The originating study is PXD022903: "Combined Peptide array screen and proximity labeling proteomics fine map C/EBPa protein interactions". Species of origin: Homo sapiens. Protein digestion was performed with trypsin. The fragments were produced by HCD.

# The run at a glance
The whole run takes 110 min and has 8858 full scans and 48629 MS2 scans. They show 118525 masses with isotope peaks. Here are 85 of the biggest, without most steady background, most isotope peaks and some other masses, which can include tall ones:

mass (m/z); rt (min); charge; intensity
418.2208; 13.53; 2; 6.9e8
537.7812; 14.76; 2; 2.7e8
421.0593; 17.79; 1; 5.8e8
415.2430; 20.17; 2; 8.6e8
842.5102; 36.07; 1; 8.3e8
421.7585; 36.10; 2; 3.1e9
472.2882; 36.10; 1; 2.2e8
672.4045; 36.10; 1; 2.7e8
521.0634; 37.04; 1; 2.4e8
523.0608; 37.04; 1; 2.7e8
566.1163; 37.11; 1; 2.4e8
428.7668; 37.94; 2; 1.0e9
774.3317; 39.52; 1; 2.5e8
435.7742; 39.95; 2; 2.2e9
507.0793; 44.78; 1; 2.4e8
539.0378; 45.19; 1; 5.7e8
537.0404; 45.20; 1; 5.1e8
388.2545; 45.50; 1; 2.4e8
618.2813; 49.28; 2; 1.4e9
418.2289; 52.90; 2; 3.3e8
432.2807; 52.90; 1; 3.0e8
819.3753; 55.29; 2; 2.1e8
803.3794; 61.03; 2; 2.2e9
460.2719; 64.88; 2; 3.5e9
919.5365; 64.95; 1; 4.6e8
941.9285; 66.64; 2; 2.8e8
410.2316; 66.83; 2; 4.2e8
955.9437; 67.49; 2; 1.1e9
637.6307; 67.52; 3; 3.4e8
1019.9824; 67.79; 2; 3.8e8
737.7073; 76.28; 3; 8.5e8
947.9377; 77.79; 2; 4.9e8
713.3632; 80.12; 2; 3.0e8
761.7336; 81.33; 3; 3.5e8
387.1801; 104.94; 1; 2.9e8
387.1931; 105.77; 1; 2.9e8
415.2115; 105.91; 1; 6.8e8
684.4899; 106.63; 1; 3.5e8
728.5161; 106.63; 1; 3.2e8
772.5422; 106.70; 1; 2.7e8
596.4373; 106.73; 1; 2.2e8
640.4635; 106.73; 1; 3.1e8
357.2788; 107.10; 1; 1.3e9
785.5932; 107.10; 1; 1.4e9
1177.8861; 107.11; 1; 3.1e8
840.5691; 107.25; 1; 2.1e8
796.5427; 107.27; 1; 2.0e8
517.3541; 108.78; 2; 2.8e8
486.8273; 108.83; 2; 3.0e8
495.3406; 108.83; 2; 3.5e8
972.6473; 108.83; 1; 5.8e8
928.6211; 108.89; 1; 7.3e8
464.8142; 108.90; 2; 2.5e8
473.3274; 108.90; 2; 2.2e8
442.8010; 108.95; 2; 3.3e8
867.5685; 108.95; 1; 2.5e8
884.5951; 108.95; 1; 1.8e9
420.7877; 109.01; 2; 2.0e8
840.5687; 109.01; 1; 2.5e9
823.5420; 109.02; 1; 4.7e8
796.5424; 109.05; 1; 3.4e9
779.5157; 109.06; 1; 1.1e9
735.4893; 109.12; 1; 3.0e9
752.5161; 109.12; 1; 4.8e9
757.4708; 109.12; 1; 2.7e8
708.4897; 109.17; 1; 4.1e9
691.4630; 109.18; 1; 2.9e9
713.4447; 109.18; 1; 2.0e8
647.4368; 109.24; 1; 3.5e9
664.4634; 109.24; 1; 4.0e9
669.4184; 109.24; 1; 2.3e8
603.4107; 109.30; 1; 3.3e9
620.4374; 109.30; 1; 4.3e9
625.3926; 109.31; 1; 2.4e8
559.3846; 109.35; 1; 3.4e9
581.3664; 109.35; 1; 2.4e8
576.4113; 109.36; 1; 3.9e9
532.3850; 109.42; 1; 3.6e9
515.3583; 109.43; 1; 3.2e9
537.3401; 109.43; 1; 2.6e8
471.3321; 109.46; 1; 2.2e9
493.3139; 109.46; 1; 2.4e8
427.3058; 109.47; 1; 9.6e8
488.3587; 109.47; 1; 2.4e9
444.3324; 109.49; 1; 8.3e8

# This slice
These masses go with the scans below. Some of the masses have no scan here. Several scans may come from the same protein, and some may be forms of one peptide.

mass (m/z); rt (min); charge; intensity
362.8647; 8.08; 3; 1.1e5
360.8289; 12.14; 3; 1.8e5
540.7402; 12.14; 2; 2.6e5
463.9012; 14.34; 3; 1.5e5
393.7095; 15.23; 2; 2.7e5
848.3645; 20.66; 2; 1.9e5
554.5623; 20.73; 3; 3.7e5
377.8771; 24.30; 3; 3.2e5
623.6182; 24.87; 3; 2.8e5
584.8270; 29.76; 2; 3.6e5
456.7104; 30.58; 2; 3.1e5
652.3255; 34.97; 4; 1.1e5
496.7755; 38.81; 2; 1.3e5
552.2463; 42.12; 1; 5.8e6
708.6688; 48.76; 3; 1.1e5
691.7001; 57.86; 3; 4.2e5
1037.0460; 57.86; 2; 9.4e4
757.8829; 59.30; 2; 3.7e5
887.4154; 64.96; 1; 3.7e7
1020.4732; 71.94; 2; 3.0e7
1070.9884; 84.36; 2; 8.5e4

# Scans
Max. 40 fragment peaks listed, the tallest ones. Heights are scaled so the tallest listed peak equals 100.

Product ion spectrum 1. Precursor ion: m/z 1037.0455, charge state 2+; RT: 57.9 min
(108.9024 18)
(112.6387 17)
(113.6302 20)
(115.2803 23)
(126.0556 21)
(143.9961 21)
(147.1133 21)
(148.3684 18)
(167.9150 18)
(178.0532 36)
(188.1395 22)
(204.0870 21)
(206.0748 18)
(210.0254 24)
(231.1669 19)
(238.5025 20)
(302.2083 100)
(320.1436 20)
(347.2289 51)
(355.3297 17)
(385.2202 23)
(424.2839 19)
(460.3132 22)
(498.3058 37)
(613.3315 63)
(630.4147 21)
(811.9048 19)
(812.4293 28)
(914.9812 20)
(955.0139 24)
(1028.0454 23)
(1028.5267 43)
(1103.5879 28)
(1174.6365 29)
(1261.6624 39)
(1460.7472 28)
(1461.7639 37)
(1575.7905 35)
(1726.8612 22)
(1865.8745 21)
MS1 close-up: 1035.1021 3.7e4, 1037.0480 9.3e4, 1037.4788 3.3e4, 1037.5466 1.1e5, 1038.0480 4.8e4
Hits:
1) KNAALDAQSAEDQTGLLTVK [firm]
Labelled peaks: [(147.11, "y1"), (347.23, "y3"), (385.22, "b4"), (460.31, "y4"), (498.31, "b5"), (613.33, "b6"), (630.41, "y6"), (812.43, "b8"), (1028.05, "p-18^2"), (1028.53, "p-17^2"), (1103.59, "y10"), (1174.64, "y11"), (1261.66, "y12"), (1460.75, "y14"), (1575.79, "y15"), (1726.86, "b17")]

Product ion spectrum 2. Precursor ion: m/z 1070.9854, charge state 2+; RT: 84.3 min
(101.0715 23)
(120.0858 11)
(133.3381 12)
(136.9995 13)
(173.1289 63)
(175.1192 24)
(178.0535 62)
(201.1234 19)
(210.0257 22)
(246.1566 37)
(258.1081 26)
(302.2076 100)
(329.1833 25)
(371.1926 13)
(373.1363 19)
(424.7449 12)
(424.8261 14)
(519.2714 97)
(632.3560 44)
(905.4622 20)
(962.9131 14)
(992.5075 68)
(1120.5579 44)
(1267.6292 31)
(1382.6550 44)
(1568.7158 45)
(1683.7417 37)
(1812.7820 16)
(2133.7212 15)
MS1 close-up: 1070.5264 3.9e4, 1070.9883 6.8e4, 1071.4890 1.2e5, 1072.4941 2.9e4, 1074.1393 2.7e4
Hits:
1) SIQEDGEDFQSC(+57.02)LIC(+57.02)IAR [firm]
Labelled peaks: [(101.07, "imm Q"), (173.13, "a2"), (175.12, "y1"), (201.12, "b2"), (246.16, "y2"), (258.11, "int QE"), (329.18, "b3"), (371.19, "int IQE"), (373.14, "int QED"), (519.27, "y4"), (632.36, "y5"), (905.46, "y7"), (992.51, "y8"), (1120.56, "y9"), (1267.63, "y10"), (1382.66, "y11"), (1568.72, "y13"), (1683.74, "y14"), (1812.78, "y15")]

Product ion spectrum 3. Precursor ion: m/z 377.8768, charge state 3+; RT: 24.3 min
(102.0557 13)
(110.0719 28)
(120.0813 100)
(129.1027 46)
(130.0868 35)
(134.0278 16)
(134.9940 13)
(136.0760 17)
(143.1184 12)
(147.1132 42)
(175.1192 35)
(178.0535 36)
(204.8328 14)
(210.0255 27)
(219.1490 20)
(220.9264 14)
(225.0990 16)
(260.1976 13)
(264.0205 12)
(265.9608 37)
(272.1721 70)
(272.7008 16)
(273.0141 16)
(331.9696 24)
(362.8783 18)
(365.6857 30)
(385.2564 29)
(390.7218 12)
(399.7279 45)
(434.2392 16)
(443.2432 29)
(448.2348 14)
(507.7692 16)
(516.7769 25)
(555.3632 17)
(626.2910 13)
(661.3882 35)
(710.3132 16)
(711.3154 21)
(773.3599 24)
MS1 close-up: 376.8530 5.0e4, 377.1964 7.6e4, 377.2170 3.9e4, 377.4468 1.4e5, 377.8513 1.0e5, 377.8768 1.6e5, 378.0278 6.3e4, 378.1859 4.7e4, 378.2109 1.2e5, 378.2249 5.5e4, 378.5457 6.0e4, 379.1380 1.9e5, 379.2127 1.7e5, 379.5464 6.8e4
Hits:
1) VFSHSSNLIK [firm]
Labelled peaks: [(110.07, "imm H"), (120.08, "imm F"), (129.10, "y1-18"), (130.09, "y1-17"), (147.11, "y1"), (219.15, "a2"), (225.10, "int SH"), (260.20, "y2"), (390.72, "y7-18^2"), (399.73, "y7^2"), (434.24, "y8-18^2"), (443.24, "y8^2"), (507.77, "y9-18^2"), (516.78, "y9^2"), (661.39, "y6")]

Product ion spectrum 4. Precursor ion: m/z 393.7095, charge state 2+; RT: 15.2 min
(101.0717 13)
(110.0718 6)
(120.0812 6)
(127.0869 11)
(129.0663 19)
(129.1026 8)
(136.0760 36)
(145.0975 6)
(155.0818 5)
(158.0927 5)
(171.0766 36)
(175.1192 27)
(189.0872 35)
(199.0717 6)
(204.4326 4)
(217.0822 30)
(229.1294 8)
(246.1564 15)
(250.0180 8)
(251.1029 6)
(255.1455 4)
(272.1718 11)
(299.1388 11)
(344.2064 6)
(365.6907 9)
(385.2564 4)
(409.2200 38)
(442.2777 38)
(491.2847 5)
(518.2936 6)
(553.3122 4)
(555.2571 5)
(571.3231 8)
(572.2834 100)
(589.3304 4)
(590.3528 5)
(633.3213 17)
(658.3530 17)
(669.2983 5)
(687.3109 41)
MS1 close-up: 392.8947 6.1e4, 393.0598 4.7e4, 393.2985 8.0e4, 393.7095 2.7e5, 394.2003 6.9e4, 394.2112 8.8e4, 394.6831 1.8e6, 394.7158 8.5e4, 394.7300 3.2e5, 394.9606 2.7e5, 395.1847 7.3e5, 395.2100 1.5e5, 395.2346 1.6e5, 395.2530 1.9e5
Hits:
1) GASEGLPR [firm]
Labelled peaks: [(101.07, "a2"), (129.07, "b2"), (158.09, "y1-17"), (175.12, "y1"), (255.15, "y2-17"), (272.17, "y2"), (385.26, "y3"), (442.28, "y4"), (553.31, "y5-18"), (571.32, "y5"), (658.35, "y6")]

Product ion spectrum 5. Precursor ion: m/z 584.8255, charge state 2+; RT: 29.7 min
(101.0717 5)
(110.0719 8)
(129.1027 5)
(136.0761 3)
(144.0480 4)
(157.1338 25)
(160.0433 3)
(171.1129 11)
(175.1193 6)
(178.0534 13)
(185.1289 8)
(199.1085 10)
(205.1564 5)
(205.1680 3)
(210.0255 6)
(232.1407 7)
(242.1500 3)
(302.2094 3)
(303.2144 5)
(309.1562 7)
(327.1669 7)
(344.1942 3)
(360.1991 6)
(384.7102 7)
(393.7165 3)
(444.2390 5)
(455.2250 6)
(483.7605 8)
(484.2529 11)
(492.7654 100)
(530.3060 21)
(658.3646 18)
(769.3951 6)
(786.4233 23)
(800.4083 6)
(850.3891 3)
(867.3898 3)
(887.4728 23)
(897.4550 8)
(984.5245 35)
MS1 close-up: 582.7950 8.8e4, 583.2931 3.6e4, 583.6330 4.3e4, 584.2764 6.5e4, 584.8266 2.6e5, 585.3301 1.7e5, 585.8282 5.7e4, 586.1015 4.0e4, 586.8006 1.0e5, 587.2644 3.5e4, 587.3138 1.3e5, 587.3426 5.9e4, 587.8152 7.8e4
Hits:
1) ALPTQQGLQGR [firm]
Labelled peaks: [(101.07, "imm Q"), (157.13, "a2"), (171.11, "int GL"), (175.12, "y1"), (185.13, "b2"), (199.11, "int PT"), (232.14, "y2"), (242.15, "int LQ"), (309.16, "int PTQ-18"), (327.17, "int PTQ"), (360.20, "y3"), (393.72, "y7^2"), (444.24, "y8^2"), (455.23, "int PTQQ"), (483.76, "y9-18^2"), (484.25, "y9-17^2"), (492.77, "y9^2"), (530.31, "y5"), (658.36, "y6"), (769.40, "y7-17"), (786.42, "y7"), (887.47, "y8"), (984.52, "y9")]

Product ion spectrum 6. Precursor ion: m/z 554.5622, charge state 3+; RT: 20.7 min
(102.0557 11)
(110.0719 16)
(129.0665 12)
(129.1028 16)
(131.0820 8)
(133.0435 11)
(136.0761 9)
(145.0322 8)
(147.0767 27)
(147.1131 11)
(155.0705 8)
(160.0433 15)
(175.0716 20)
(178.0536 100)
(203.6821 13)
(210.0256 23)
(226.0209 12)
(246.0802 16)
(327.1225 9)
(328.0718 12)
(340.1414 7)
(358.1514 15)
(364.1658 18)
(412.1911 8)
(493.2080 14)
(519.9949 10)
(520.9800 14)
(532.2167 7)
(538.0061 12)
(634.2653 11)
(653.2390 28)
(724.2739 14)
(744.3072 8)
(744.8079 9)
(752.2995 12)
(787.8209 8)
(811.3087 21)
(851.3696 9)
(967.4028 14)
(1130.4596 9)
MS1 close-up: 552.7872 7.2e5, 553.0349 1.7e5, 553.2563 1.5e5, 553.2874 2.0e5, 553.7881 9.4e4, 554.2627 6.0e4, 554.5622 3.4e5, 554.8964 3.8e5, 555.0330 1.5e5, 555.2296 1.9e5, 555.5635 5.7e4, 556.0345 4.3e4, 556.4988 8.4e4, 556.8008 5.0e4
Hits:
1) SSGYHYGVSAC(+57.02)EGC(+57.02)K [firm]
Labelled peaks: [(102.06, "imm E"), (110.07, "imm H"), (129.10, "y1-18"), (133.04, "imm C(cam)"), (136.08, "imm Y"), (147.08, "a2"), (147.11, "y1"), (175.07, "b2"), (327.12, "y5^2"), (358.15, "int GYH"), (364.17, "y3"), (493.21, "y4"), (532.22, "b5"), (634.27, "y11^2"), (653.24, "y5"), (724.27, "y6"), (744.31, "y13^2"), (744.81, "y13^2 M+1"), (752.30, "b7"), (787.82, "y14^2"), (811.31, "y7"), (851.37, "b8"), (967.40, "y9"), (1130.46, "y10")]

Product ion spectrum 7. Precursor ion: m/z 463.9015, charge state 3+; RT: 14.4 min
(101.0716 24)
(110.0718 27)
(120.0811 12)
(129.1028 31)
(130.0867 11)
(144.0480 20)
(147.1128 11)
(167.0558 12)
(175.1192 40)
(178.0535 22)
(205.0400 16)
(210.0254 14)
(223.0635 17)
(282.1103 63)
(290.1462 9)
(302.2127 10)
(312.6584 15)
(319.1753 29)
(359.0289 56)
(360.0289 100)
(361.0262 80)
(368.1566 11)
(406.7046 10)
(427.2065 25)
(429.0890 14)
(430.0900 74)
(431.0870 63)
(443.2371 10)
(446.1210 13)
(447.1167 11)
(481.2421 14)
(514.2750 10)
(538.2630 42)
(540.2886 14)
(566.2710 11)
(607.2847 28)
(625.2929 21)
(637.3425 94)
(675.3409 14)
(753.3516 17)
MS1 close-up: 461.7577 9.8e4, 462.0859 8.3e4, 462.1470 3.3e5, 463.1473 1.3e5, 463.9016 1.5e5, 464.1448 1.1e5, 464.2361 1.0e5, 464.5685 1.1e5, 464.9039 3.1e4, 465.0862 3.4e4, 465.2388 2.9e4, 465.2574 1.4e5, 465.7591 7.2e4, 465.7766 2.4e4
Hits:
1) HE(+14.02)SLGSQPLHDR [good]
Labelled peaks: [(101.07, "imm Q"), (110.07, "imm H"), (175.12, "y1"), (290.15, "y2"), (319.18, "y5^2"), (368.16, "b3"), (427.21, "y3"), (481.24, "b4"), (538.26, "b5"), (540.29, "y4"), (607.28, "b6-18"), (625.29, "b6"), (637.34, "y5"), (753.35, "b7")]

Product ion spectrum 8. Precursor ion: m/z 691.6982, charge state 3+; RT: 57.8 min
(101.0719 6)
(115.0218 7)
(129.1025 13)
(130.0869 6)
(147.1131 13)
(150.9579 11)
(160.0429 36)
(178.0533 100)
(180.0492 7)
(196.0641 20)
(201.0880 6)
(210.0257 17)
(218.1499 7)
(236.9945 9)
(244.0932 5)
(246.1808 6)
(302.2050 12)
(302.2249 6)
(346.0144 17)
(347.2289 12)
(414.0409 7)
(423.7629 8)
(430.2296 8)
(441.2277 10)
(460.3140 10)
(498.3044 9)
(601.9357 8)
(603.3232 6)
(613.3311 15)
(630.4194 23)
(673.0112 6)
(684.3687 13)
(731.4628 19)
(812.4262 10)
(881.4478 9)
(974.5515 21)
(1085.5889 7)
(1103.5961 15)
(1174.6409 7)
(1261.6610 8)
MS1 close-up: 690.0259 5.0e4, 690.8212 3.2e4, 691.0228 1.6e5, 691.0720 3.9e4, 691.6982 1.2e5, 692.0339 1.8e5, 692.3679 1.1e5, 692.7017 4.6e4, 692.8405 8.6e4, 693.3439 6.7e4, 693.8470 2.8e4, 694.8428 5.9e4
The same neutral mass as scan 1, at another charge and at about the same time. Shared peaks include scan 1's b8, y1, y3, y4, y6, y10, y11 and y12.
Hits:
1) KNAALDAQSAEDQTGLLTVK [firm]
Labelled peaks: [(101.07, "imm Q"), (129.10, "y1-18"), (130.09, "y1-17"), (147.11, "y1"), (201.09, "int AE"), (244.09, "int DQ"), (246.18, "y2"), (347.23, "y3"), (441.23, "b9-18^2"), (460.31, "y4"), (498.30, "b5"), (613.33, "b6"), (630.42, "y6"), (684.37, "b7"), (731.46, "y7"), (812.43, "b8"), (881.45, "b9-18"), (974.55, "y9"), (1085.59, "y10-18"), (1103.60, "y10"), (1174.64, "y11"), (1261.66, "y12")]

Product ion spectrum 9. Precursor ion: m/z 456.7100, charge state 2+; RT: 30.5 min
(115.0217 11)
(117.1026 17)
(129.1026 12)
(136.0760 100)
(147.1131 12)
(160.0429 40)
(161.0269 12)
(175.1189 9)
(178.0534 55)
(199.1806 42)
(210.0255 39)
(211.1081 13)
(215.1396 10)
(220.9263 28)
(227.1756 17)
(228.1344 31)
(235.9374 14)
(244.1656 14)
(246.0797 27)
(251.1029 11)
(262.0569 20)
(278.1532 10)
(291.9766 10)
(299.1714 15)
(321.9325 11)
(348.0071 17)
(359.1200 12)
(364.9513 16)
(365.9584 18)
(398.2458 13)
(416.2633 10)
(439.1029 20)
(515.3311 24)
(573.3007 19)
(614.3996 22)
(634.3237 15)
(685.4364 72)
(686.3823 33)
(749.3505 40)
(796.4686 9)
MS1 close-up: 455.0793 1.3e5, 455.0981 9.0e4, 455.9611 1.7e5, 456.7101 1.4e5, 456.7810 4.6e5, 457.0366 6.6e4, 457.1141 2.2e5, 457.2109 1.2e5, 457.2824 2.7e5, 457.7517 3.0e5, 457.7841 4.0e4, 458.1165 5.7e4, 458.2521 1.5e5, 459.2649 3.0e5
Hits:
1) YDENLMK [firm]
Labelled peaks: [(129.10, "y1-18"), (136.08, "imm Y"), (147.11, "y1"), (251.10, "a2"), (278.15, "y2"), (359.12, "int DEN"), (634.32, "y5"), (749.35, "y6")]

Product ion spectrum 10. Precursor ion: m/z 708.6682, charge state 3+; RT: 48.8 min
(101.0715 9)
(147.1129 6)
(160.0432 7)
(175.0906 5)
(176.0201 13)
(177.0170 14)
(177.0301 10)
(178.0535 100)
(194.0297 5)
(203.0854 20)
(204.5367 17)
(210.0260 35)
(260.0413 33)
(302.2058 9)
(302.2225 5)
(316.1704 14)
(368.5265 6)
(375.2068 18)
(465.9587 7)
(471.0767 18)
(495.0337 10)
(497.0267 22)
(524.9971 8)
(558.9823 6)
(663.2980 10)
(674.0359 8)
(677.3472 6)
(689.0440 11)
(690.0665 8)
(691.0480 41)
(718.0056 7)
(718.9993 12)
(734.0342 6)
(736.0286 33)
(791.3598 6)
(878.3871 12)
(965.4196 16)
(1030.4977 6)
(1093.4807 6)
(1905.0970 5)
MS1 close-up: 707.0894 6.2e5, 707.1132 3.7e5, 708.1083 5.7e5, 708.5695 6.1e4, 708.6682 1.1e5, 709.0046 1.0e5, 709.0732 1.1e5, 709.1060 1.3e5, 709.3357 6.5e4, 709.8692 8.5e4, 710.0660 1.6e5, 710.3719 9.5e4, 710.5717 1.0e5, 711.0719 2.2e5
Hits:
1) MALLTQTQGSQSSQC(+57.02)QPMK [firm]
Labelled peaks: [(101.07, "imm Q"), (147.11, "y1"), (175.09, "a2"), (203.09, "b2"), (316.17, "b3"), (375.21, "y3"), (663.30, "y5"), (791.36, "y6"), (878.39, "y7"), (965.42, "y8"), (1093.48, "y9")]

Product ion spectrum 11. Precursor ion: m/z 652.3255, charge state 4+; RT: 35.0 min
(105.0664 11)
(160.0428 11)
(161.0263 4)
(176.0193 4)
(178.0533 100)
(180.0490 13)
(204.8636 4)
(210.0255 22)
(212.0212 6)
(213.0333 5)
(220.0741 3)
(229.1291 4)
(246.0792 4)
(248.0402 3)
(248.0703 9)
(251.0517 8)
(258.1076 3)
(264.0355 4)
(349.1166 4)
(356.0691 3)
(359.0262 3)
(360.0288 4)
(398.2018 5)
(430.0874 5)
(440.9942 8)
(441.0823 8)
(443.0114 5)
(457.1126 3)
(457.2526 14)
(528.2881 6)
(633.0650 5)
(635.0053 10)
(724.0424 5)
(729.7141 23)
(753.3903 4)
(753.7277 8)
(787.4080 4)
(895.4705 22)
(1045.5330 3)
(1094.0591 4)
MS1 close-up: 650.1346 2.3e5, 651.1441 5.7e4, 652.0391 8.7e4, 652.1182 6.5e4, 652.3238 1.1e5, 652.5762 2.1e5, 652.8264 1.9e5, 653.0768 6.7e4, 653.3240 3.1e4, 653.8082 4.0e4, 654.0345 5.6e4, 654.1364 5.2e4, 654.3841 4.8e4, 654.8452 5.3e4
Hits:
1) SC(+57.02)TAPTAQPHDRPLTASSSLAPGQR [good]
Labelled peaks: [(220.07, "a2"), (229.13, "y4^2"), (248.07, "b2"), (349.12, "b3"), (398.20, "int PTAQ"), (457.25, "y4"), (528.29, "y5"), (729.71, "y21^3"), (753.39, "y22^3"), (753.73, "y22^3 M+1"), (895.47, "y17^2"), (1045.53, "y20^2"), (1094.06, "y21^2")]

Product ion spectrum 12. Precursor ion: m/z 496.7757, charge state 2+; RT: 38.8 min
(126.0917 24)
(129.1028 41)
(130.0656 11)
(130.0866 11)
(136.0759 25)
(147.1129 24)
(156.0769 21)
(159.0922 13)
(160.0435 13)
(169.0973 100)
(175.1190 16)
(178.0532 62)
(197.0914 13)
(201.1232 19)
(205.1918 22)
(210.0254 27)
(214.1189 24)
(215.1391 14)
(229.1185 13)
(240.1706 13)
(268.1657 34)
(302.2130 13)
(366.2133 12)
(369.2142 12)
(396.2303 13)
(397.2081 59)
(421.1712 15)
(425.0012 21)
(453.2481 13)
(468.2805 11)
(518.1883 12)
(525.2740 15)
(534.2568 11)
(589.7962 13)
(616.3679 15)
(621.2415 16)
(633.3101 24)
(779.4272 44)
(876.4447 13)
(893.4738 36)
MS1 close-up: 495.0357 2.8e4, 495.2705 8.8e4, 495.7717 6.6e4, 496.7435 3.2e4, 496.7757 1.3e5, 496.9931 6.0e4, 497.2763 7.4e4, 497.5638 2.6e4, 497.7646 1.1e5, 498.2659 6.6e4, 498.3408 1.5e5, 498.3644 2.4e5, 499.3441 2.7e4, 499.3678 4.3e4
Hits:
1) VNYEQIVK [firm]
Labelled peaks: [(129.10, "y1-18"), (130.09, "y1-17"), (136.08, "imm Y"), (147.11, "y1"), (197.09, "b2-17"), (214.12, "b2"), (421.17, "int YEQ"), (534.26, "int YEQI"), (616.37, "y5"), (779.43, "y6"), (876.44, "y7-17"), (893.47, "y7")]

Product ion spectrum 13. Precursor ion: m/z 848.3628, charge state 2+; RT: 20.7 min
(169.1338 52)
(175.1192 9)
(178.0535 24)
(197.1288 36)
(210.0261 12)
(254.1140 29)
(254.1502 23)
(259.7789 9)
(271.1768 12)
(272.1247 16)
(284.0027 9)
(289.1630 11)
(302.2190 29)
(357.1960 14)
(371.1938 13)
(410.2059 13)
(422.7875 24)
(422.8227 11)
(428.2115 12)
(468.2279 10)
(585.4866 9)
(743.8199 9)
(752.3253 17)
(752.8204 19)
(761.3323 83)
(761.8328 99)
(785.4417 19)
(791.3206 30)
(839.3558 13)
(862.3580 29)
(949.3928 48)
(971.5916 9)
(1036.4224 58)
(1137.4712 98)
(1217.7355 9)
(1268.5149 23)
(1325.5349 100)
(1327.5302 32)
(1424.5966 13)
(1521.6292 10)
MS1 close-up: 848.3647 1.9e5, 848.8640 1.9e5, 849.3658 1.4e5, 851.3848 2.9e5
Hits:
1) SSPVGMTSSAC(+57.02)NNNNR [firm]
Labelled peaks: [(169.13, "int PV-28"), (175.12, "y1"), (197.13, "int PV"), (254.11, "b3-18"), (254.15, "int PVG"), (272.12, "b3"), (289.16, "y2"), (371.19, "b4"), (410.21, "b5-18"), (428.21, "b5"), (752.33, "y14-18^2"), (752.82, "y14-17^2"), (761.33, "y14^2"), (761.83, "y14^2 M+1"), (791.32, "y6"), (839.36, "p-18^2"), (862.36, "y7"), (949.39, "y8"), (1036.42, "y9"), (1137.47, "y10"), (1268.51, "y11"), (1325.53, "y12"), (1424.60, "y13")]

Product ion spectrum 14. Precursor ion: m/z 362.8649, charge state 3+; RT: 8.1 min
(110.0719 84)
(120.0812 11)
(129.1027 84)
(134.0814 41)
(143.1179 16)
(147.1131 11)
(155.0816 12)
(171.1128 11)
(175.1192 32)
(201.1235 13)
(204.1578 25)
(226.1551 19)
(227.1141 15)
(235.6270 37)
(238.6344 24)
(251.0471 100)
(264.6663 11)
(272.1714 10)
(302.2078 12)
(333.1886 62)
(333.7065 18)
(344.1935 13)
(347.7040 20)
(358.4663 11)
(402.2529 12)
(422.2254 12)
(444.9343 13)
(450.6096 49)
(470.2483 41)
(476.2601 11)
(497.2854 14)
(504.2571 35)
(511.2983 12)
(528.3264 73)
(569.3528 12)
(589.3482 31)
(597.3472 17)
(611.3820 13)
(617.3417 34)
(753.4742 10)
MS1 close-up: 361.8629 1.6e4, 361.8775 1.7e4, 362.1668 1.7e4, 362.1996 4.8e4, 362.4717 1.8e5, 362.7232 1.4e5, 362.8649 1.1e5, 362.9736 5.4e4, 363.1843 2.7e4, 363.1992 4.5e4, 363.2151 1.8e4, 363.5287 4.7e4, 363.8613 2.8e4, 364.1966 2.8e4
Hits:
1) SRPYLHGTR [firm]
Labelled peaks: [(110.07, "imm H"), (175.12, "y1"), (227.11, "b2-17"), (235.63, "y4^2"), (333.19, "y3"), (422.23, "y7^2"), (470.25, "y4"), (476.26, "a4"), (504.26, "b4"), (589.35, "a5"), (617.34, "b5")]

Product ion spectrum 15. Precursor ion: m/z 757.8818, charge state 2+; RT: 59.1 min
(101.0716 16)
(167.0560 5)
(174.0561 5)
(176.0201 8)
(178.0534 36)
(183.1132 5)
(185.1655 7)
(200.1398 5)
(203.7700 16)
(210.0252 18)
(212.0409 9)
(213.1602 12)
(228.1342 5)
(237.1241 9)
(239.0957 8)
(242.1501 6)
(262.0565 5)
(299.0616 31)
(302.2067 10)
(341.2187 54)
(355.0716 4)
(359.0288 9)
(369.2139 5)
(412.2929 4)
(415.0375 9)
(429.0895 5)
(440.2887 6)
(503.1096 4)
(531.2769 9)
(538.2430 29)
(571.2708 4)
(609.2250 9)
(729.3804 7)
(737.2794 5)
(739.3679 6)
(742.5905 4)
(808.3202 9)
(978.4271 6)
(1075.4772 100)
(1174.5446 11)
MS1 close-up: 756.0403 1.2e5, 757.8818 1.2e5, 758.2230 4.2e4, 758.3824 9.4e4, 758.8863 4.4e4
Hits:
1) VLQVPGLAQGGC(+57.02)C(+57.02)R [firm]
Labelled peaks: [(101.07, "imm Q"), (185.17, "a2"), (200.14, "int QV-28"), (213.16, "b2"), (228.13, "int QV"), (242.15, "int LQ"), (341.22, "b3"), (412.29, "a4"), (440.29, "b4"), (538.24, "y10^2"), (609.23, "y5"), (737.28, "y6"), (808.32, "y7"), (978.43, "y9"), (1075.48, "y10"), (1174.54, "y11")]

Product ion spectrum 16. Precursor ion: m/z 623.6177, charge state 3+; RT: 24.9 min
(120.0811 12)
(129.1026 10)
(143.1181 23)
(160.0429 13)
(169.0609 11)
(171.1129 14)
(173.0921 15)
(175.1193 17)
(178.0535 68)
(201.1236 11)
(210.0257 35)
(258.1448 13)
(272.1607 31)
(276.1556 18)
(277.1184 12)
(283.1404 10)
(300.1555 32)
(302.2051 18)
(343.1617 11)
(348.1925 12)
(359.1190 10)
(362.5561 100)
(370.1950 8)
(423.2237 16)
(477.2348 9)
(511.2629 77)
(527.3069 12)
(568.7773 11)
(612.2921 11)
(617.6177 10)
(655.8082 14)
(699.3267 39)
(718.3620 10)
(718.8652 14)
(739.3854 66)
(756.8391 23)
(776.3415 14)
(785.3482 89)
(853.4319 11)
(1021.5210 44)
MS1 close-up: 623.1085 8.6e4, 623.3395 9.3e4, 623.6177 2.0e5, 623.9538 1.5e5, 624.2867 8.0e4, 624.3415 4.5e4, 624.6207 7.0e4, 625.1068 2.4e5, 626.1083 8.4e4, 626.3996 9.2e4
Hits:
1) (+42.01)-SGLGDSSSDPANPDSHKR [firm]
Labelled peaks: [(143.12, "int GL-28"), (169.06, "b2-18"), (171.11, "int GL"), (175.12, "y1"), (272.16, "a3"), (283.14, "int PAN"), (300.16, "b3"), (343.16, "int GLGD"), (370.20, "y6^2"), (511.26, "y9^2"), (527.31, "y4"), (568.78, "y10^2"), (612.29, "y11^2"), (617.62, "p-18^3"), (655.81, "y12^2"), (699.33, "y13^2"), (739.39, "y6"), (756.84, "y14^2"), (776.34, "y15-18^2"), (785.35, "y15^2"), (853.43, "y7"), (1021.52, "y9")]

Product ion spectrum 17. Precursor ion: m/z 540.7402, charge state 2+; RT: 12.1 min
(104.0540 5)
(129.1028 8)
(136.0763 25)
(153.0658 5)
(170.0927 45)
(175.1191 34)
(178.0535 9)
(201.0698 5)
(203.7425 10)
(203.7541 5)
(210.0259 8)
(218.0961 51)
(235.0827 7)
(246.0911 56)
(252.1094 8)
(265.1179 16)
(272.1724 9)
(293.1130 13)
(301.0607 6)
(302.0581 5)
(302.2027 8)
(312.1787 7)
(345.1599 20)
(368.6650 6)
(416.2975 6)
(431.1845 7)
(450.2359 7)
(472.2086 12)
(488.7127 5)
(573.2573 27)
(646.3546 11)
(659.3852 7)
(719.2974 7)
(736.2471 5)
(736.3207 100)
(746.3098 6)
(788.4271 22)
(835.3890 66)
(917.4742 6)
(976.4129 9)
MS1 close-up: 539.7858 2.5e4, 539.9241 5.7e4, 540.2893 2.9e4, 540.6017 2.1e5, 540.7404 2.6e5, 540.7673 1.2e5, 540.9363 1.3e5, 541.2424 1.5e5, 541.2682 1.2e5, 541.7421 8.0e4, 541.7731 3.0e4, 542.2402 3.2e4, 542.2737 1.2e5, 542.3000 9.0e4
Hits:
1) NMVYTC(+57.02)HR [firm]
Labelled peaks: [(104.05, "imm M"), (136.08, "imm Y"), (175.12, "y1"), (218.10, "a2"), (246.09, "b2"), (265.12, "int YT"), (312.18, "y2"), (345.16, "b3"), (368.67, "y5^2"), (472.21, "y3"), (573.26, "y4"), (719.30, "y5-17"), (736.32, "y5"), (835.39, "y6")]

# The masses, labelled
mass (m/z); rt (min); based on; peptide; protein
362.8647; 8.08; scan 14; SRPYLHGTR; LIMD1
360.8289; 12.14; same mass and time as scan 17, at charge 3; NMVYTC(+57.02)HR; RARA (or a close relative)
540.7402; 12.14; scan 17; NMVYTC(+57.02)HR; RARA (or a close relative)
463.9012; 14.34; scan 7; HE(+14.02)SLGSQPLHDR; ZKSCAN4
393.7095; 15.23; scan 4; GASEGLPR; RAI1
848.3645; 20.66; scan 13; SSPVGMTSSAC(+57.02)NNNNR; NCOA1
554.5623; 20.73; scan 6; SSGYHYGVSAC(+57.02)EGC(+57.02)K; RARA (or a close relative)
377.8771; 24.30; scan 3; VFSHSSNLIK; ZKSCAN4
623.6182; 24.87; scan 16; (+42.01)-SGLGDSSSDPANPDSHKR; NCOA1
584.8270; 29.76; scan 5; ALPTQQGLQGR; RAI1
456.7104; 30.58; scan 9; YDENLMK; RAI1
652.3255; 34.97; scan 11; SC(+57.02)TAPTAQPHDRPLTASSSLAPGQR; RAI1
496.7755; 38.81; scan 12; VNYEQIVK; MLX
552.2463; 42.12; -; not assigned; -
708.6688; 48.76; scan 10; MALLTQTQGSQSSQC(+57.02)QPMK; ZKSCAN4
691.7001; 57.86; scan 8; KNAALDAQSAEDQTGLLTVK; ZKSCAN4
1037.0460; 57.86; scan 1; KNAALDAQSAEDQTGLLTVK; ZKSCAN4
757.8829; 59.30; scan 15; VLQVPGLAQGGC(+57.02)C(+57.02)R; ZKSCAN4
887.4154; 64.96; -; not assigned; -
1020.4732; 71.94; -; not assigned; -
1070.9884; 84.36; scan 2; SIQEDGEDFQSC(+57.02)LIC(+57.02)IAR; NCOA1

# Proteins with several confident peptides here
- Scans 1, 3, 7, 8, 10 and 15: 5 peptides of Zinc finger protein with KRAB and SCAN domains 4 (ZKSCAN4, Q969J2). These scans cover residues 7-26, 156-174, 179-204 and 384-393 of its 545 residues.
- Scans 2, 13 and 16: 3 peptides of Nuclear receptor coactivator 1 (NCOA1, Q15788). These scans cover residues 2-19, 231-248 and 516-531 of its 1441 residues.
- Scans 4, 5, 9 and 11: 4 peptides of Retinoic acid-induced protein 1 (RAI1, Q7Z5J4). These scans cover residues 84-94, 141-147, 238-262 and 1047-1054 of its 1906 residues.
- Scans 6 and 17: 2 peptides of Retinoic acid receptor alpha (RARA, P10276). These scans cover residues 95-109 and 119-126 of its 462 residues. Each could also come from a close relative.